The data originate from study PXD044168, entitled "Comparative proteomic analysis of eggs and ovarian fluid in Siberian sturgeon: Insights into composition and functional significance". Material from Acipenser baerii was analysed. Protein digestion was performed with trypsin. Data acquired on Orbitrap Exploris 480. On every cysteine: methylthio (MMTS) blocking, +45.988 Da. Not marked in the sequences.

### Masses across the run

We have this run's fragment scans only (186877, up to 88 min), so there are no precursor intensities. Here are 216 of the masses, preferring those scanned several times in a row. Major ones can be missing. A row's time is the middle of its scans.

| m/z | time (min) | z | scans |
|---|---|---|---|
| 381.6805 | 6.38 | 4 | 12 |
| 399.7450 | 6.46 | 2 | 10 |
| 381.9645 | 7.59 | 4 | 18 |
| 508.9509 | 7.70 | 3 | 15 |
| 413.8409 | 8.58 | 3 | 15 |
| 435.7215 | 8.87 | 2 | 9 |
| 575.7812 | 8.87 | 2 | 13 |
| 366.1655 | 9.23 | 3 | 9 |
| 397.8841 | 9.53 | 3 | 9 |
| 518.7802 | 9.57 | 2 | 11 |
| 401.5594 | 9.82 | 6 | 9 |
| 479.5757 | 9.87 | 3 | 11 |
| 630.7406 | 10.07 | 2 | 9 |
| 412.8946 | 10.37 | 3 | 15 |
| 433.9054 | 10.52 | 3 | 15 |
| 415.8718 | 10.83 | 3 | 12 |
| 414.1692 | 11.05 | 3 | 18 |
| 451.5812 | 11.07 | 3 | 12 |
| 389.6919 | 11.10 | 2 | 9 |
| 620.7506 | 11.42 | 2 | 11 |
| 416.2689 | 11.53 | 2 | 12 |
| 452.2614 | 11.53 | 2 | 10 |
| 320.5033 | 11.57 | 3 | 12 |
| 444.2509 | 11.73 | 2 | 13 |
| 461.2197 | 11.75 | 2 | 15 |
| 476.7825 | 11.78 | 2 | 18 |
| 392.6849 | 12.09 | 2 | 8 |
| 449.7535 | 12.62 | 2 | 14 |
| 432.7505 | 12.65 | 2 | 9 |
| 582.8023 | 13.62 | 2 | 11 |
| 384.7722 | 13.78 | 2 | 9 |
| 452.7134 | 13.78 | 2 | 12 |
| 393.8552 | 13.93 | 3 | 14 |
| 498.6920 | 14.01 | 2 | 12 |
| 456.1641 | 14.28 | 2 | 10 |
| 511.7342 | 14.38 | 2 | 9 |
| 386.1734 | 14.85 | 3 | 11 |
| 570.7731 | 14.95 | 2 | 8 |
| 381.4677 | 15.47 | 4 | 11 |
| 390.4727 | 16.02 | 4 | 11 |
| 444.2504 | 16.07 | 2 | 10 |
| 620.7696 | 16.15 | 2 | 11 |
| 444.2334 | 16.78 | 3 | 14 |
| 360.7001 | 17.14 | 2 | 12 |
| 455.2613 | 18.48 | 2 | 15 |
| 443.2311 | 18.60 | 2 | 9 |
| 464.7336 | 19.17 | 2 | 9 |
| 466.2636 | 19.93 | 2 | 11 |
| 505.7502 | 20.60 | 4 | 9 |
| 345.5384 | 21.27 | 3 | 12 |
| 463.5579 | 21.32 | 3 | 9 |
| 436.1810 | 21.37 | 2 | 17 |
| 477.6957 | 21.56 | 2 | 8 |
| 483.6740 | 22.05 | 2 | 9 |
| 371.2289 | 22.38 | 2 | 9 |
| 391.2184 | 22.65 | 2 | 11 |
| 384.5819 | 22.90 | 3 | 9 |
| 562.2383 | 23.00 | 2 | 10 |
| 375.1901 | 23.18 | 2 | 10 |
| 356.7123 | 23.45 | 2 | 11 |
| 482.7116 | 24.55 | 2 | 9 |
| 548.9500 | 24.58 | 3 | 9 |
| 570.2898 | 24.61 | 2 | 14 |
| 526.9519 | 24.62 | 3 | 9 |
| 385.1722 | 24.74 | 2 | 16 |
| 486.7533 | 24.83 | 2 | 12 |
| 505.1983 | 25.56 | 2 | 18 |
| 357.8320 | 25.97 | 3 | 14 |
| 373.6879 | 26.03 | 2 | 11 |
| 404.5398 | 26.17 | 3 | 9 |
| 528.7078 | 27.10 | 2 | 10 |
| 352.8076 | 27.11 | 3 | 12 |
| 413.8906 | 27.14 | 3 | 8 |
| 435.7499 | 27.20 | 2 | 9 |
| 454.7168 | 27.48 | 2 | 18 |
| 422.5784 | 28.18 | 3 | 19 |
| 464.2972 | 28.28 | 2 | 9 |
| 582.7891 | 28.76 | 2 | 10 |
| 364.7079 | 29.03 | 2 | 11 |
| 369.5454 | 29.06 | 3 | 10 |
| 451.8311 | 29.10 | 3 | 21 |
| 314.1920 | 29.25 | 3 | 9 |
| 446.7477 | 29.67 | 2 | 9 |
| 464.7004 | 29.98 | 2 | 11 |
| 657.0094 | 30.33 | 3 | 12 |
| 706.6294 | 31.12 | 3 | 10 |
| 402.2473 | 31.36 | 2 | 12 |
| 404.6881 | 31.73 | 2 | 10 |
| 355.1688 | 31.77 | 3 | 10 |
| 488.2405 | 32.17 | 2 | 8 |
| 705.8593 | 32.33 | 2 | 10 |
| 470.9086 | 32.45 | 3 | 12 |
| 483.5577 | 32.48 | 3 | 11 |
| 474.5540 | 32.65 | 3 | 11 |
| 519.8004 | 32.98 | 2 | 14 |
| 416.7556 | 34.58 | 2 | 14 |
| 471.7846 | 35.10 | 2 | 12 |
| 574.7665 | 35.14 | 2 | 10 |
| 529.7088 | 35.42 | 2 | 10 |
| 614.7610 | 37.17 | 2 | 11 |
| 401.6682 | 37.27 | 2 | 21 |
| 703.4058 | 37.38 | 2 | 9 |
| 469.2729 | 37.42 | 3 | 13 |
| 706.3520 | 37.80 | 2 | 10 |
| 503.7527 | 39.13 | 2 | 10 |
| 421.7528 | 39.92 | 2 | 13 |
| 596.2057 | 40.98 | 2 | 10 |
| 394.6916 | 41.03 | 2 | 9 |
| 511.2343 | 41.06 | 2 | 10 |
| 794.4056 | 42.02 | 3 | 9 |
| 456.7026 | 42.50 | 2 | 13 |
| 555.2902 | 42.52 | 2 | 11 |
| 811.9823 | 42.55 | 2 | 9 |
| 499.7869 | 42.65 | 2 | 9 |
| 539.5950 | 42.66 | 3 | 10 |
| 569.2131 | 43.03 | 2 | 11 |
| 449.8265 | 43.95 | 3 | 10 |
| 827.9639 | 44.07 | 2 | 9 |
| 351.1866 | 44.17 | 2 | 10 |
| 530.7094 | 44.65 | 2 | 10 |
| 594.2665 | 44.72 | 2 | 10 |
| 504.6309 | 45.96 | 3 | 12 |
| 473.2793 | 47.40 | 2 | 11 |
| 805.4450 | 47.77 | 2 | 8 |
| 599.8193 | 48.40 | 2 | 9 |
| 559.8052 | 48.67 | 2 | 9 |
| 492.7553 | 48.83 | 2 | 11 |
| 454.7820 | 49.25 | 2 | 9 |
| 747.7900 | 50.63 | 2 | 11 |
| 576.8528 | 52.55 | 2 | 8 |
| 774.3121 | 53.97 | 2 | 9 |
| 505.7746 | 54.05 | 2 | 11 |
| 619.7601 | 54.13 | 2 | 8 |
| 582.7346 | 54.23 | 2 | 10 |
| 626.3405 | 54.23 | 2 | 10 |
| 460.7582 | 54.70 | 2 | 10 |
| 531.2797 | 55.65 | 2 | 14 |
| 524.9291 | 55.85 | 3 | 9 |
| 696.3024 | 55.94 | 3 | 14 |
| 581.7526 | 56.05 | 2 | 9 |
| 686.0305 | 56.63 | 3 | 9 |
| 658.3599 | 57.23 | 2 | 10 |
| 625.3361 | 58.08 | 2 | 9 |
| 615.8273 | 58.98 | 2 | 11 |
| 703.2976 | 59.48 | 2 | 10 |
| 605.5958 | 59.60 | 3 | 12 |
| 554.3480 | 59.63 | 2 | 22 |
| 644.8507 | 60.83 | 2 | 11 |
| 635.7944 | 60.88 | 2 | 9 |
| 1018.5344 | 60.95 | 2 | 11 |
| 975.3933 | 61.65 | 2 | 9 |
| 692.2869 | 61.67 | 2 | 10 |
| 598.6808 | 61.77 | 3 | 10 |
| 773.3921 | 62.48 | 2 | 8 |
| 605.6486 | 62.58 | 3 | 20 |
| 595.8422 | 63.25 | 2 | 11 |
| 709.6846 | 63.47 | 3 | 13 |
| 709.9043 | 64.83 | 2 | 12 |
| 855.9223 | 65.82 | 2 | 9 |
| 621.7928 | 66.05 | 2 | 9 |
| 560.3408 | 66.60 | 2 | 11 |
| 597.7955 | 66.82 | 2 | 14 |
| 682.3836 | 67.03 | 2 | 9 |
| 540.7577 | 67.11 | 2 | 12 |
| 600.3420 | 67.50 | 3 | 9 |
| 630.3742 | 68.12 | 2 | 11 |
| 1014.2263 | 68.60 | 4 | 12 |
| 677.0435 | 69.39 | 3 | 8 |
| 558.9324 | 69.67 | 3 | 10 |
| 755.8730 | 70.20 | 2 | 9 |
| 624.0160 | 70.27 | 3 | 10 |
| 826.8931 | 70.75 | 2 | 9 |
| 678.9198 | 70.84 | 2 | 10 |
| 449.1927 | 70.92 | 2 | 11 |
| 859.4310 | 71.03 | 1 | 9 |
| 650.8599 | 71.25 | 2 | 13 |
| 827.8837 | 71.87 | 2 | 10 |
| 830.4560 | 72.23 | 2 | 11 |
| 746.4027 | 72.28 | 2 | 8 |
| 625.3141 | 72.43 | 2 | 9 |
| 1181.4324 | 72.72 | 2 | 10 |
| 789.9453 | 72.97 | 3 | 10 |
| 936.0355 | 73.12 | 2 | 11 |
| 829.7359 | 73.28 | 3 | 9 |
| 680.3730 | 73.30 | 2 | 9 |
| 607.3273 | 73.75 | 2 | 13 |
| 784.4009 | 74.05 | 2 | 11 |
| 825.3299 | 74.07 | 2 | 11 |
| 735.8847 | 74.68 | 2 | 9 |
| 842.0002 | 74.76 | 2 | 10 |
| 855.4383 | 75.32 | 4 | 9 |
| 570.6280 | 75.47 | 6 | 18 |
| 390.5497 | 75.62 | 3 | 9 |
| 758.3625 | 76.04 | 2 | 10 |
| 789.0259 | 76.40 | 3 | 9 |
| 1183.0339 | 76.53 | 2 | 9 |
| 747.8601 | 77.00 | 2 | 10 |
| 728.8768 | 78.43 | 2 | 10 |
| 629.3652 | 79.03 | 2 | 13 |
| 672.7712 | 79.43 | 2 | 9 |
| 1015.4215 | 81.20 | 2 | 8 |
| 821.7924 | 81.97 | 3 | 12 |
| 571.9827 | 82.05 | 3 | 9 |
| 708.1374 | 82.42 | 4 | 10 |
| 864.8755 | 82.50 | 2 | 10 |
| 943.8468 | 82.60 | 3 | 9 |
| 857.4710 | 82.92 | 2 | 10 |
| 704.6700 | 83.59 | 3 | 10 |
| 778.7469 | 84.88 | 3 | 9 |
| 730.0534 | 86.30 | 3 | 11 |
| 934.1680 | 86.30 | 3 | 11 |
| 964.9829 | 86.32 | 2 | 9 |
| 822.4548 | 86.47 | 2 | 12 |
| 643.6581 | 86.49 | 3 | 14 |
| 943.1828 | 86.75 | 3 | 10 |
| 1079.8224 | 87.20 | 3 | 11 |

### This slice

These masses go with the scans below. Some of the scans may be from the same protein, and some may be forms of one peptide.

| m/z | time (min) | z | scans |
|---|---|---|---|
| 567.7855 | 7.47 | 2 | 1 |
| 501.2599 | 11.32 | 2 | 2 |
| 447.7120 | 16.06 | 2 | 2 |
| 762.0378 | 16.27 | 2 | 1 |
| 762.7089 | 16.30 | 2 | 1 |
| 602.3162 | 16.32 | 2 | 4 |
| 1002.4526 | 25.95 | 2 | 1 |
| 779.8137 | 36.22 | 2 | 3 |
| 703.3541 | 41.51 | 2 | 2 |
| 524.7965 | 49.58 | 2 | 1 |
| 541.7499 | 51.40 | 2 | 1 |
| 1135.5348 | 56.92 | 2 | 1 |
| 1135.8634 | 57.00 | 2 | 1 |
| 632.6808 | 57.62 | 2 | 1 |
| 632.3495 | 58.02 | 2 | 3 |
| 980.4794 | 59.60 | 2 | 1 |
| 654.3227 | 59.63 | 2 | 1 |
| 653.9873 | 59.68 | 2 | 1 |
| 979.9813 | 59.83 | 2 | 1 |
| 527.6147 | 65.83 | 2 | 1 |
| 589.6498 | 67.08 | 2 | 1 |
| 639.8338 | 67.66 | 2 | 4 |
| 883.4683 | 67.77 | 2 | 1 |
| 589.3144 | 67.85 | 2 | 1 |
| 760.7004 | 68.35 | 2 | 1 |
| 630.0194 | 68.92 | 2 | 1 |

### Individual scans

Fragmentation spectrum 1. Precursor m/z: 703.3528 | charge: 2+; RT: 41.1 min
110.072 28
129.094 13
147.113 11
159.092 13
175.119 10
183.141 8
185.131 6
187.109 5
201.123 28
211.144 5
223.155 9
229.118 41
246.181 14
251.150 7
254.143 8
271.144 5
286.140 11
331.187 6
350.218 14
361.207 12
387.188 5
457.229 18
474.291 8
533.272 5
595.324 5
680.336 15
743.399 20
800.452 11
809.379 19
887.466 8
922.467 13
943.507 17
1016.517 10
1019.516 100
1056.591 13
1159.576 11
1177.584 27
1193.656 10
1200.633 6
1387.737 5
Best hit: VEGTPLEFTQER (0.99)
Annotated peaks: y1 175.119, a2 201.123, int(PL) 211.144, b2 229.118, b3 286.140, b4 387.188, y4 533.272, y5 680.336, y6 809.379, y7 922.467, y8 1019.516, y10-H2O 1159.576, y10 1177.584

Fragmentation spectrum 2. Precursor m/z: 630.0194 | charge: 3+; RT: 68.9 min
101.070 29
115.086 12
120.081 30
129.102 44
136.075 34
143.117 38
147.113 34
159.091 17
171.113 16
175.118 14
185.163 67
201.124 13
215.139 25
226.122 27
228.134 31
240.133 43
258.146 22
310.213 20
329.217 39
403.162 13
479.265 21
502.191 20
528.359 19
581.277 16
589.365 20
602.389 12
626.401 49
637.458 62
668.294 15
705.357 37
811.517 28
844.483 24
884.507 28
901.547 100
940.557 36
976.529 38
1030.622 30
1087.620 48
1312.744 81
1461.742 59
Best hit: VIIVCPQFEGKPLLQR picked at isotope +2 (0.90)
Annotated peaks: imm(Q) 101.070, imm(F) 120.081, y1 175.118, a2 185.163, y5 626.401, y7 811.517, y8 940.557, y9 1087.620, y11 1312.744, y12 1461.742

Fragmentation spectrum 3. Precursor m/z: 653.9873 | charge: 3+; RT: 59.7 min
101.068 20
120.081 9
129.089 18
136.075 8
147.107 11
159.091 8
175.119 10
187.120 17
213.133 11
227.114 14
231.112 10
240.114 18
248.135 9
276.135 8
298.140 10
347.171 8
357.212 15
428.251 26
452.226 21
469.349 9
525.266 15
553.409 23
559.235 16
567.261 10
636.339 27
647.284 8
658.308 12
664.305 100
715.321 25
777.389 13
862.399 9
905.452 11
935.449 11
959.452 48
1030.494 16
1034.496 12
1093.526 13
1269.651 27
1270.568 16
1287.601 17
Best hit: CPAVAAVGPIEQLPDYNR picked at isotope +1 (0.99)
Annotated peaks: imm(Y) 136.075, y1 175.119, y3 452.226, b6 559.235, y4 567.261, y5-NH3 647.284, b7 658.308, y5 664.305, b8 715.321, y6 777.389, y7 905.452, y8 1034.496

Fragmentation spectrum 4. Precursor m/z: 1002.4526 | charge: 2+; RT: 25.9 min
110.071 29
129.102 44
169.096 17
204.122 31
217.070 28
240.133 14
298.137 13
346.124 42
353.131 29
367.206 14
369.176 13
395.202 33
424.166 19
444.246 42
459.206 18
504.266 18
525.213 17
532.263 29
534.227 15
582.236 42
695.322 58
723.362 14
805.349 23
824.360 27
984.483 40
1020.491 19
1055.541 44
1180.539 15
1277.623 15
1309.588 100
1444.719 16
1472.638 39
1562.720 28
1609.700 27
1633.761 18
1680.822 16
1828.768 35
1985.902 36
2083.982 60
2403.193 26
Best hit: TGVHHYSGNNIELGTACGK (0.99)
Annotated peaks: imm(H) 110.071, y1-H2O 129.102, b3-H2O 240.133, y3 353.131, a4 367.206, b4 395.202, y4 424.166, a5 504.266, y5 525.213, b5 532.263, b10^2+ 534.227, y6 582.236, b6 695.322, y15^2+ 805.349, y8 824.360, b11 1180.539, b12 1309.588, y14 1472.638, b15-H2O 1562.720, y15 1609.700, b16-H2O 1633.761

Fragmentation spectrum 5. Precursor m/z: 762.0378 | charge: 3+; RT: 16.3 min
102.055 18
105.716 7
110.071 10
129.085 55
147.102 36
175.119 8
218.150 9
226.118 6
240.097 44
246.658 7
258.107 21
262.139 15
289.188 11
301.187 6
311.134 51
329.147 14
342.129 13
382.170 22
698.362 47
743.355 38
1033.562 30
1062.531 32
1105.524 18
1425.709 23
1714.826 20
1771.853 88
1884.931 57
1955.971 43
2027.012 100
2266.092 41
Best hit: EQAALGSHGNSAVEVDKETVDK (0.90)
Annotated peaks: a1 102.055, imm(H) 110.071, b2-H2O 240.097, b2 258.107, y2 262.139, b3-H2O 311.134, b3 329.147, b4-H2O 382.170, y9 1062.531, y16 1714.826, y17 1771.853, y18 1884.931, y19 1955.971, y20 2027.012

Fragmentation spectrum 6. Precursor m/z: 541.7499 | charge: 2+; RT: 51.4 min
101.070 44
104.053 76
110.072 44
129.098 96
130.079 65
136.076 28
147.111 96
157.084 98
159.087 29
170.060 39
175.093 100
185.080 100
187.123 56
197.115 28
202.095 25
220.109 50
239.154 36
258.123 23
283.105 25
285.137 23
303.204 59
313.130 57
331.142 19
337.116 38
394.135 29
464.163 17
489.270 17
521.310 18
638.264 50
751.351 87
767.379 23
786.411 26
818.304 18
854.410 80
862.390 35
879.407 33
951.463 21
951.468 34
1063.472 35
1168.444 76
Best hit: MPSMDFNLK (0.90)
Annotated peaks: imm(M) 104.053, y1 147.111, y4 521.310, y6 767.379, y7 854.410, y8 951.463

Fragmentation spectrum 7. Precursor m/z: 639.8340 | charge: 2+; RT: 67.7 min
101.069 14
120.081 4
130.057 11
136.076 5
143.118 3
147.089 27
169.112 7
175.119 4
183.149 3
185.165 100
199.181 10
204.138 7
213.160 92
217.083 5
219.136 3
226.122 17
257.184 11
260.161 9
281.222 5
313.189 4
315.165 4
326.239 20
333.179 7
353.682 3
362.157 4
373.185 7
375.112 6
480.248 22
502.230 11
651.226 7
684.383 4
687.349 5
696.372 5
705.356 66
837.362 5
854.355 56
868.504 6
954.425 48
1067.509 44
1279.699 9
Best hit: VIIVCPQFEGK (0.99)
Annotated peaks: imm(F) 120.081, a2 185.165, b2 213.160, y3-H2O 315.165, b3 326.239, y3 333.179, int(IVC) 362.157, int(PQF) 373.185, y4 480.248, int(PQFE) 502.230, y6-H2O 687.349, y6 705.356, y7 854.355

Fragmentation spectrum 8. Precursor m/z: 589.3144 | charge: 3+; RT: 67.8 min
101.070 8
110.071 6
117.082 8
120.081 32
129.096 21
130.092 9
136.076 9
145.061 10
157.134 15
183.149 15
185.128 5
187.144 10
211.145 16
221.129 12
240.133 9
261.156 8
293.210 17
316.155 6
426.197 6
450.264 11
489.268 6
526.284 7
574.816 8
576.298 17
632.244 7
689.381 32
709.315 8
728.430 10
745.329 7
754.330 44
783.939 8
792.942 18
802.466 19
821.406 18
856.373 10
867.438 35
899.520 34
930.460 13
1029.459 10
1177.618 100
Best hit: SGGLGHMNIPLLSDLNK (0.99)
Annotated peaks: imm(H) 110.071, b2 145.061, y2 261.156, y8^2+ 450.264, y4 489.268, int(PLLSD) 526.284, y5 576.298, y6 689.381, b8 754.330, y7 802.466, y8 899.520

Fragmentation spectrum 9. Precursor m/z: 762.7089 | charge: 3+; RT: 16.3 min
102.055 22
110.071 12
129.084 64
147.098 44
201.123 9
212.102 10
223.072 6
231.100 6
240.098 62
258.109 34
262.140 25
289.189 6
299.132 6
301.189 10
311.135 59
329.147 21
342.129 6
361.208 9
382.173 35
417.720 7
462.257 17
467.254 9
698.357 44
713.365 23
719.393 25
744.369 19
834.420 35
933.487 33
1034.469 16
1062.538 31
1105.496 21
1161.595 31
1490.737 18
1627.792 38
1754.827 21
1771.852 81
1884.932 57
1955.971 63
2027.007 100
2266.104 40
Best hit: EQAALGSHGNSAVEVDKETVDK picked at isotope +2 (0.99)
Annotated peaks: a1 102.055, imm(H) 110.071, int(TV) 201.123, int(ET) 231.100, b2-H2O 240.098, b2 258.109, y2 262.140, b3-H2O 311.135, b3 329.147, y3 361.208, b4-H2O 382.173, y7^2+ 417.720, y4 462.257, y8^2+ 467.254, y6 719.393, y7 834.420, y8 933.487, b11-H2O 1034.469, y9 1062.538, b12-H2O 1105.496, y10 1161.595, y14 1490.737, y15 1627.792, y17-NH3 1754.827, y17 1771.852, y18 1884.932, y19 1955.971, y20 2027.007

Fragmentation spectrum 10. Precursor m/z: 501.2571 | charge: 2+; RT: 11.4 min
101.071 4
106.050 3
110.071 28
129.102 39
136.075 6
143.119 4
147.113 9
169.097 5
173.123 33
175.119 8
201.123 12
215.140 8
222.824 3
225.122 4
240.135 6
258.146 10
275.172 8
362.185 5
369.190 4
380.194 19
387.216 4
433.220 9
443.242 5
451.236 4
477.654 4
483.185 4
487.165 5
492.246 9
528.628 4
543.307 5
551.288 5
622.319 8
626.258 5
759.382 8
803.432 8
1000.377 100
Best hit: EIHAFEQK (0.99)
Annotated peaks: imm(Q) 101.071, imm(H) 110.071, y1-H2O 129.102, y1 147.113, a2 215.140, b2-H2O 225.122, y2-NH3 258.146, y2 275.172, b3-H2O 362.185, b3 380.194, b4-H2O 433.220, b4 451.236, precursor-H2O^2+ 492.246, y4 551.288, y5 622.319, y6 759.382

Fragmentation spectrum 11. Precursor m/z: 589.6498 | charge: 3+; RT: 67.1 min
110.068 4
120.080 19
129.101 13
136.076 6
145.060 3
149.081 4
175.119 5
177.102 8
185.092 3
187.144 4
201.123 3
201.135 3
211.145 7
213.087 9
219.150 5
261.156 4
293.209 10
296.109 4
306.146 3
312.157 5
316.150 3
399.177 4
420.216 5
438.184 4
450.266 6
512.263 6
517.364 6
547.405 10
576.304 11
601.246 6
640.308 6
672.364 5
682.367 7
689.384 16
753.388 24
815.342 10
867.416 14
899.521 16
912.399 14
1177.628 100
Best hit: SGGLGHMNIPLLSDLNK picked at isotope +1 (0.85); else something else (0.15)
Annotated peaks: y1-H2O 129.101, b2 145.060, y2 261.156, int(LSD) 316.150, y8^2+ 450.266, y5 576.304, y6-NH3 672.364, y6 689.384, b15^2+ 753.388, b9 867.416, y8 899.521

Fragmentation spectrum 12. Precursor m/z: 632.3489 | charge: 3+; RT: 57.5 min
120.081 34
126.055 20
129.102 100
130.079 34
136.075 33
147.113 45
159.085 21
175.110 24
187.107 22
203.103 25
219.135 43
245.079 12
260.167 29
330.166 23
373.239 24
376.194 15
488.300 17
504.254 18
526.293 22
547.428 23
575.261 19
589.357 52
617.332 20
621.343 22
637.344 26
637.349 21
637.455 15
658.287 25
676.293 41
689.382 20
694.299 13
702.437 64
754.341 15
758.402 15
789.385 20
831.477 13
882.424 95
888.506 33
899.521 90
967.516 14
Best hit: KSGGLGHMNIPLLSDLNK picked at isotope +1 (0.85); else something else (0.15)
Annotated peaks: y1-H2O 129.102, y1 147.113, b7 637.344, y6 689.382, b9 882.424, y8 899.521

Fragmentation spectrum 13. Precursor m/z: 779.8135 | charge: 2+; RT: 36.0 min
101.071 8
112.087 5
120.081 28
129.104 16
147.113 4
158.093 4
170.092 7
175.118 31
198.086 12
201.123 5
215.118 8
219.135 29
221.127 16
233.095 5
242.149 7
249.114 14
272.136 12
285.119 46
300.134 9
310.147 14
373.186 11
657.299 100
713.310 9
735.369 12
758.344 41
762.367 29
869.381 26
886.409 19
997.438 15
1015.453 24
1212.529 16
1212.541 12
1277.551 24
Best hit: none found

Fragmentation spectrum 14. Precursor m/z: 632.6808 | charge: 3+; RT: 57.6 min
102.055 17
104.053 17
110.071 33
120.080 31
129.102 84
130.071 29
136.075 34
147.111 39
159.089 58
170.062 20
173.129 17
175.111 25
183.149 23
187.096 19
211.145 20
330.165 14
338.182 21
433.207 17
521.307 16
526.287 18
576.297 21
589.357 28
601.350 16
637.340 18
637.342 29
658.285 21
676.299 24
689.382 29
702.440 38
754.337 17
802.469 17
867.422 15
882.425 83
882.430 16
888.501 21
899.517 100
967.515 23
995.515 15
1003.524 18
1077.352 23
Best hit: KSGGLGHMNIPLLSDLNK picked at isotope +2 (0.90)
Annotated peaks: imm(M) 104.053, imm(H) 110.071, y1-H2O 129.102, y1 147.111, b9-NH3^2+ 433.207, int(PLLSD) 526.287, y5 576.297, b7 637.342, y6 689.382, y7 802.469, b9 882.425, y8 899.517, a10 967.515, b10 995.515

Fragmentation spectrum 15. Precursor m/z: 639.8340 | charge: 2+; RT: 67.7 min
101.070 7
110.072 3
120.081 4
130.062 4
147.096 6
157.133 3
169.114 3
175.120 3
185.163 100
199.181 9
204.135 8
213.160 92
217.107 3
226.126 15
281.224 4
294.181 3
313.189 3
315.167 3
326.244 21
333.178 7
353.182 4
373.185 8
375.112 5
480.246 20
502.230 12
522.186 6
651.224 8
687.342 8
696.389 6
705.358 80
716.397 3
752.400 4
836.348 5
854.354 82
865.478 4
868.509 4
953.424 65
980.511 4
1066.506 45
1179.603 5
The same precursor as scan 7 and at about the same time. Recurring here: that scan's b2, b3, y3, y4, y6 and y7.
Best hit: VIIVCPQFEGK (0.99)
Annotated peaks: imm(Q) 101.070, imm(F) 120.081, a2 185.163, y2 204.135, b2 213.160, y3-H2O 315.167, b3 326.244, y3 333.178, y6^2+ 353.182, int(PQF) 373.185, y4 480.246, int(PQFE) 502.230, int(CPQF) 522.186, y6-H2O 687.342, y6 705.358, y7-H2O 836.348, y7 854.354, y8 953.424, y9 1066.506

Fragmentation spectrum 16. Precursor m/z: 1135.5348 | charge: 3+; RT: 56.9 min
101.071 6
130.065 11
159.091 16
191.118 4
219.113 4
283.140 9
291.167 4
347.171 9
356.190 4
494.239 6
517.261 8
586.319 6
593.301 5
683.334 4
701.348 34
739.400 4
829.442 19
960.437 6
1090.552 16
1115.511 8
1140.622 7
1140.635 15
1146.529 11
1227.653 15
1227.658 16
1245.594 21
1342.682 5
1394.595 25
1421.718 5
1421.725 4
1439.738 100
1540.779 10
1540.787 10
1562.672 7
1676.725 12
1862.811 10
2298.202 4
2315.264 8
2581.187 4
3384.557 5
Best hit: AFQFVETHGEVCPANWTPDSPTIKPSPEGSK picked at isotope +2 (0.99)
Annotated peaks: imm(Q) 101.071, imm(W) 159.091, a2 191.118, b2 219.113, int(PAN) 283.140, y3 291.167, b3 347.171, b4 494.239, y5 517.261, b5 593.301, y7-H2O 683.334, y7 701.348, y8 829.442, y11 1140.622, b10 1146.529, y12 1227.658, b11 1245.594, y13 1342.682, b12 1394.595, y14-H2O 1421.725, y14 1439.738, y15 1540.787, b14 1562.672, b15 1676.725, b16 1862.811

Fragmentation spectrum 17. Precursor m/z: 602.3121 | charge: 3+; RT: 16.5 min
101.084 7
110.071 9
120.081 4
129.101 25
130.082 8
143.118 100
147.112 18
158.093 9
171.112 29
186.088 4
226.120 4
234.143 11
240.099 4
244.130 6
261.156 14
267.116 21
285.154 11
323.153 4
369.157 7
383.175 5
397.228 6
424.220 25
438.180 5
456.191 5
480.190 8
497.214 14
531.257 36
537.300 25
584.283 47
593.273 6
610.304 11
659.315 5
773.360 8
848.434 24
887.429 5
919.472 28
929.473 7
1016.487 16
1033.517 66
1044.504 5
Best hit: no reliable match

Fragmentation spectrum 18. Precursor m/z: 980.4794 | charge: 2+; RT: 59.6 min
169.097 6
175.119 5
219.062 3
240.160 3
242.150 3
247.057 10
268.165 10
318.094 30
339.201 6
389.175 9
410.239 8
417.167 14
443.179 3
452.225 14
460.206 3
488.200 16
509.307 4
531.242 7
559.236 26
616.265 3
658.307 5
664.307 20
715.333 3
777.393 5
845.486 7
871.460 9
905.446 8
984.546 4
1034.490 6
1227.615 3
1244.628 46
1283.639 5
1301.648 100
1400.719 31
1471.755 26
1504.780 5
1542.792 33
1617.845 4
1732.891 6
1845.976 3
Best hit: CPAVAAVGPIEQLPDYNR picked at isotope +1 (0.99)
Annotated peaks: int(PA) 169.097, y1 175.119, a2 219.062, int(QL) 242.150, b2 247.057, int(PAV) 268.165, b3 318.094, int(QLP) 339.201, int(PAVAA) 410.239, b4 417.167, y3 452.225, a5 460.206, b5 488.200, int(PAVAAV) 509.307, a6 531.242, b6 559.236, b7 658.307, y5 664.307, b8 715.333, y6 777.393, y7 905.446, y8 1034.490, y10 1244.628, y11-H2O 1283.639, y11 1301.648, y12 1400.719, y13 1471.755, y14 1542.792

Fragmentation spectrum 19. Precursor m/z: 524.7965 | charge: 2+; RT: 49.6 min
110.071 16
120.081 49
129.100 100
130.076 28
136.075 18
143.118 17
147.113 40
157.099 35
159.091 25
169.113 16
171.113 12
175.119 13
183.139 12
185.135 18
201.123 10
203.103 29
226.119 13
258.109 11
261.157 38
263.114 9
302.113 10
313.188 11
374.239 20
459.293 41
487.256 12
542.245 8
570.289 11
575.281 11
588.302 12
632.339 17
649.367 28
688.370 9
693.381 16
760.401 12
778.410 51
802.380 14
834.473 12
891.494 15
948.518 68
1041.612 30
Best hit: VGLEQFINK picked at isotope +1 (0.99)
Annotated peaks: imm(F) 120.081, int(GL-CO) 143.118, y1 147.113, b2 157.099, int(GL) 171.113, int(EQ) 258.109, y2 261.157, y3 374.239, y5-NH3 632.339, y5 649.367, y6-H2O 760.401, y6 778.410, y7 891.494, y8 948.518

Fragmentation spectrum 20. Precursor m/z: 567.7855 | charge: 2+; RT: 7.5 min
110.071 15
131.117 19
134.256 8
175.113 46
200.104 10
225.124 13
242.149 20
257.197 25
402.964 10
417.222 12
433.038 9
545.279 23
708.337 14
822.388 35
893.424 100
Best hit: IQANYQQNR (0.99)
Annotated peaks: int(QA) 200.104, b2-NH3 225.124, b2 242.149, y3 417.222, y4 545.279, y5 708.337, y6 822.388, y7 893.424

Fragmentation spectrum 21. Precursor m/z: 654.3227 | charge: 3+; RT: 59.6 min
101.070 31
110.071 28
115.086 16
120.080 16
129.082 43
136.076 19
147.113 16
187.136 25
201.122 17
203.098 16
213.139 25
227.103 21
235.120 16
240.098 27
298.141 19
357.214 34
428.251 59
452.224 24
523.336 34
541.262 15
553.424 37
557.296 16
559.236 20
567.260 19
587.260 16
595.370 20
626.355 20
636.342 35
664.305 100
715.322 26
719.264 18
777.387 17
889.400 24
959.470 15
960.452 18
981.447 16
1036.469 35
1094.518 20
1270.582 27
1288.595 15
Best hit: CPAVAAVGPIEQLPDYNR picked at isotope +2 (0.90)
Annotated peaks: imm(Q) 101.070, imm(Y) 136.076, y3 452.224, b6 559.236, y5 664.305, b8 715.322, y6 777.387

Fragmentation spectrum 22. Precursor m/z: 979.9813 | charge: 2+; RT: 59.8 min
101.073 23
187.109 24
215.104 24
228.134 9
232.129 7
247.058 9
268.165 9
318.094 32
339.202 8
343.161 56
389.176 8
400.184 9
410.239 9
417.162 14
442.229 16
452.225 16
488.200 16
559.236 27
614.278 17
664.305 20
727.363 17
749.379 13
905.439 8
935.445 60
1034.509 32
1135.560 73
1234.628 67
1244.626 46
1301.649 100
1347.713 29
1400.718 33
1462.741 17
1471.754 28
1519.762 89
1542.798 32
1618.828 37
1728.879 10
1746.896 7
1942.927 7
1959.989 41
Best hit: CPAVAAVGPIEQLPDYNR (0.99)
Annotated peaks: int(AVG) 228.134, b2 247.058, int(PAV) 268.165, b3 318.094, int(QLP) 339.202, int(PAVAA) 410.239, b4 417.162, y3 452.225, b5 488.200, b6 559.236, y5 664.305, y7 905.439, y10 1244.626, y11 1301.649, y12 1400.718, y13 1471.754, y14 1542.798

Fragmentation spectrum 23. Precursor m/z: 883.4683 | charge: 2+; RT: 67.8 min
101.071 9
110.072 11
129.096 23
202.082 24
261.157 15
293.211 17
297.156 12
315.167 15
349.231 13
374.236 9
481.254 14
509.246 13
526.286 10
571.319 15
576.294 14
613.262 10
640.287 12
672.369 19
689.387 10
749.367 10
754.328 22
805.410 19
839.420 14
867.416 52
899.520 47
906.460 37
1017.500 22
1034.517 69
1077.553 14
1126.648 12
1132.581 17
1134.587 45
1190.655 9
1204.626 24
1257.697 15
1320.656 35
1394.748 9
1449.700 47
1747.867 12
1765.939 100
The same neutral mass as scan 8, in a different charge state and at about the same time. The peaks in common include scan 8's b8, y2, y5, y6 and y8.
Best hit: SGGLGHMNIPLLSDLNK (0.99)
Annotated peaks: imm(H) 110.072, b3 202.082, y2 261.157, b4-H2O 297.156, b4 315.167, y3 374.236, a6 481.254, b6 509.246, int(PLLSD) 526.286, y5 576.294, b7 640.287, y6 689.387, b8 754.328, a9 839.420, b9 867.416, y8 899.520, b11 1077.553, y10 1126.648, y11 1257.697, y12 1394.748, precursor 1765.939

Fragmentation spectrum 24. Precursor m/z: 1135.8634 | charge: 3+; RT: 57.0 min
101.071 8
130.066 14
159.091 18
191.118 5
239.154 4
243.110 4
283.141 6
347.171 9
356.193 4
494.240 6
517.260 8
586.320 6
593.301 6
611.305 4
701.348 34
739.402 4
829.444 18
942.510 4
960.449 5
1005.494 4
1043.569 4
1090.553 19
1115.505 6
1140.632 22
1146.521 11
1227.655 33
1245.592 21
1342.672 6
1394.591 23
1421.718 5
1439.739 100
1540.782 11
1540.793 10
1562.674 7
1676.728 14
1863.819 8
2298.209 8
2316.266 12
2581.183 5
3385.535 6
Best hit: AFQFVETHGEVCPANWTPDSPTIKPSPEGSK picked at isotope +3 (0.65); else AFQFVETHGEVCPAN[Deamidated]WTPDSPTIKPSPEGSK picked at isotope +2 (0.30)
Annotated peaks, assuming the first: imm(Q) 101.071, imm(W) 159.091, a2 191.118, int(PAN) 283.141, b3 347.171, b4 494.240, y5 517.260, b5 593.301, int(PDSPTI) 611.305, y7 701.348, y8 829.444, y9 942.510, b8 960.449, y10 1043.569, y11 1140.632, b10 1146.521, y12 1227.655, b11 1245.592, y13 1342.672, b12 1394.591, y14-H2O 1421.718, y14 1439.739, y15 1540.782, b14 1562.674, b15 1676.728

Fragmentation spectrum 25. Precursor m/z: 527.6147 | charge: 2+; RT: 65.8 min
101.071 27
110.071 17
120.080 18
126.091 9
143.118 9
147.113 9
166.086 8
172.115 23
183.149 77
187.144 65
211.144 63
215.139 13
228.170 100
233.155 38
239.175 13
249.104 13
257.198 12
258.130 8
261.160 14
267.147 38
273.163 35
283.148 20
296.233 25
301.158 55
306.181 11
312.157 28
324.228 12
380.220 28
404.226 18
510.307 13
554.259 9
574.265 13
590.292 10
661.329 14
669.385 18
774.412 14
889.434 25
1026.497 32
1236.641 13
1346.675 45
Best hit: not identified
Some peaks fit a peptide that may have been co-isolated: TLQPLHDLAADAASR, charge 3, m/z 526.95; its peaks: b2 215.139, y4 404.226, y6 590.292, y7 661.329, y8 774.412, y9 889.434, y10 1026.497, y12 1236.641

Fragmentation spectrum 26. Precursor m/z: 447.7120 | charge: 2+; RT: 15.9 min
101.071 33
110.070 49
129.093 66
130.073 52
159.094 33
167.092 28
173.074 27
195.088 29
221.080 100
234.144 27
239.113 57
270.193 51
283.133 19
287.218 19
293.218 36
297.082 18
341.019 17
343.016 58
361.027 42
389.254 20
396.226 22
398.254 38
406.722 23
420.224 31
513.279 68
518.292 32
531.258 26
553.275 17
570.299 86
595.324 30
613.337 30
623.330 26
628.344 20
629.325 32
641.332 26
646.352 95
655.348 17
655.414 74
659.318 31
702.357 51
Best hit: CVQETLR (0.75); else something else (0.25)
Annotated peaks: imm(Q) 101.071, a2 221.080, y2-H2O 270.193, y3 389.254, y4 518.292, y5-H2O 628.344, y5-NH3 629.325, y5 646.352

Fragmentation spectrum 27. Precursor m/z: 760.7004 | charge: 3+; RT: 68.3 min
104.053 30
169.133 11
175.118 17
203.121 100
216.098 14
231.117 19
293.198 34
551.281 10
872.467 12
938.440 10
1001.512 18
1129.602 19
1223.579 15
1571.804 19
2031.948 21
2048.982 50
Best hit: MVNTCLAEELKEIHAFEQK picked at isotope +1 (0.90)
Annotated peaks: imm(M) 104.053, a2 203.121, int(NT) 216.098, b2 231.117, y4 551.281, y7 872.467, b16^2+ 938.440, y8 1001.512, y9 1129.602, y13 1571.804, y17-NH3 2031.948, y17 2048.982

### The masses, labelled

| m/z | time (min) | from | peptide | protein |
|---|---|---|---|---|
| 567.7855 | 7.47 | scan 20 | IQANYQQNR | F-box/WD repeat-containing protein 5 (A0A444UVB2) |
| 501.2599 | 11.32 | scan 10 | EIHAFEQK | Bola2 |
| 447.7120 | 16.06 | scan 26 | CVQETLR (uncertain) | Thioredoxin-dependent peroxide reductase, mitochondrial (A0A444ULT8), if the peptide is right |
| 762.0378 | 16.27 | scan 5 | EQAALGSHGNSAVEVDKETVDK | F-box/WD repeat-containing protein 5 (A0A444UVB2) |
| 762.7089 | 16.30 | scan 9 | EQAALGSHGNSAVEVDKETVDK picked at isotope +2 | F-box/WD repeat-containing protein 5 (A0A444UVB2) |
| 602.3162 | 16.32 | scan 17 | unassigned | - |
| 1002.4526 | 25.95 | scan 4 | TGVHHYSGNNIELGTACGK | Large ribosomal subunit protein eL30 (A0A444TZV9) |
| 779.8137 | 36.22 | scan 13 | unassigned | - |
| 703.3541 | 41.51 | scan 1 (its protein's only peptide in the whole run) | VEGTPLEFTQER | NADH dehydrogenase [ubiquinone] 1 beta subcomplex subunit 3 (A0A662YVS4) (rests on one peptide) |
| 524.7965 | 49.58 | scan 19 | VGLEQFINK picked at isotope +1 | Sorting nexin-12 (A0A444URF0) |
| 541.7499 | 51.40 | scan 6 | MPSMDFNLK | Neuroblast differentiation-associated protein AHNAK (A0AAD8CQ32) |
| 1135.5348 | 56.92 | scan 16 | AFQFVETHGEVCPANWTPDSPTIKPSPEGSK picked at isotope +2 | Thioredoxin-dependent peroxide reductase, mitochondrial (A0A444ULT8) |
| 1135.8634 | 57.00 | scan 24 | AFQFVETHGEVCPANWTPDSPTIKPSPEGSK picked at isotope +3 (uncertain) | Thioredoxin-dependent peroxide reductase, mitochondrial (A0A444ULT8) |
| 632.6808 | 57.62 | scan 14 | KSGGLGHMNIPLLSDLNK picked at isotope +2 | Thioredoxin-dependent peroxide reductase, mitochondrial (A0A444ULT8) |
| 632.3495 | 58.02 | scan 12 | KSGGLGHMNIPLLSDLNK picked at isotope +1 | Thioredoxin-dependent peroxide reductase, mitochondrial (A0A444ULT8) |
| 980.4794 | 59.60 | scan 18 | CPAVAAVGPIEQLPDYNR picked at isotope +1 | Mitochondrial-processing peptidase subunit beta (A0A444UAU1) |
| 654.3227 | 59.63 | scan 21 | CPAVAAVGPIEQLPDYNR picked at isotope +2 | Mitochondrial-processing peptidase subunit beta (A0A444UAU1) |
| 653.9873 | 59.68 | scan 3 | CPAVAAVGPIEQLPDYNR picked at isotope +1 | Mitochondrial-processing peptidase subunit beta (A0A444UAU1) |
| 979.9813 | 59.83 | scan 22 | CPAVAAVGPIEQLPDYNR | Mitochondrial-processing peptidase subunit beta (A0A444UAU1) |
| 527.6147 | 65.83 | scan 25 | unassigned | - |
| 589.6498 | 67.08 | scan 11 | SGGLGHMNIPLLSDLNK picked at isotope +1 | Thioredoxin-dependent peroxide reductase, mitochondrial (A0A444ULT8) |
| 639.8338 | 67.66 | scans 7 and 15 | VIIVCPQFEGK | Bola2 |
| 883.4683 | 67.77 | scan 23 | SGGLGHMNIPLLSDLNK | Thioredoxin-dependent peroxide reductase, mitochondrial (A0A444ULT8) |
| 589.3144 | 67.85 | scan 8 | SGGLGHMNIPLLSDLNK | Thioredoxin-dependent peroxide reductase, mitochondrial (A0A444ULT8) |
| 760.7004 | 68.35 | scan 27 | MVNTCLAEELKEIHAFEQK picked at isotope +1 | Bola2 |
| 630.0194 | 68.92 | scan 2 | VIIVCPQFEGKPLLQR picked at isotope +2 | Bola2 |

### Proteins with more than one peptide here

- Scans 2, 7, 10, 15 and 27: 4 peptides of BolA-like protein 2 (Bola2, A0AAD8FRR4, Acipenser oxyrinchus). These scans cover residues 37-52 and 55-73 of its 86 residues.
- Scans 5, 9 and 20: 2 peptides of F-box/WD repeat-containing protein 5 (EOD39_20491, A0A444UVB2, Acipenser ruthenus). These scans cover residues 482-503 and 507-515 of its 593 residues.
- Scans 8, 11, 12, 14, 16, 23 and 24: 3 peptides of Thioredoxin-dependent peroxide reductase, mitochondrial (EOD39_0823, A0A444ULT8, Acipenser ruthenus). These scans cover residues 140-157 and 289-319 of its 327 residues. Scan 26 may belong here too.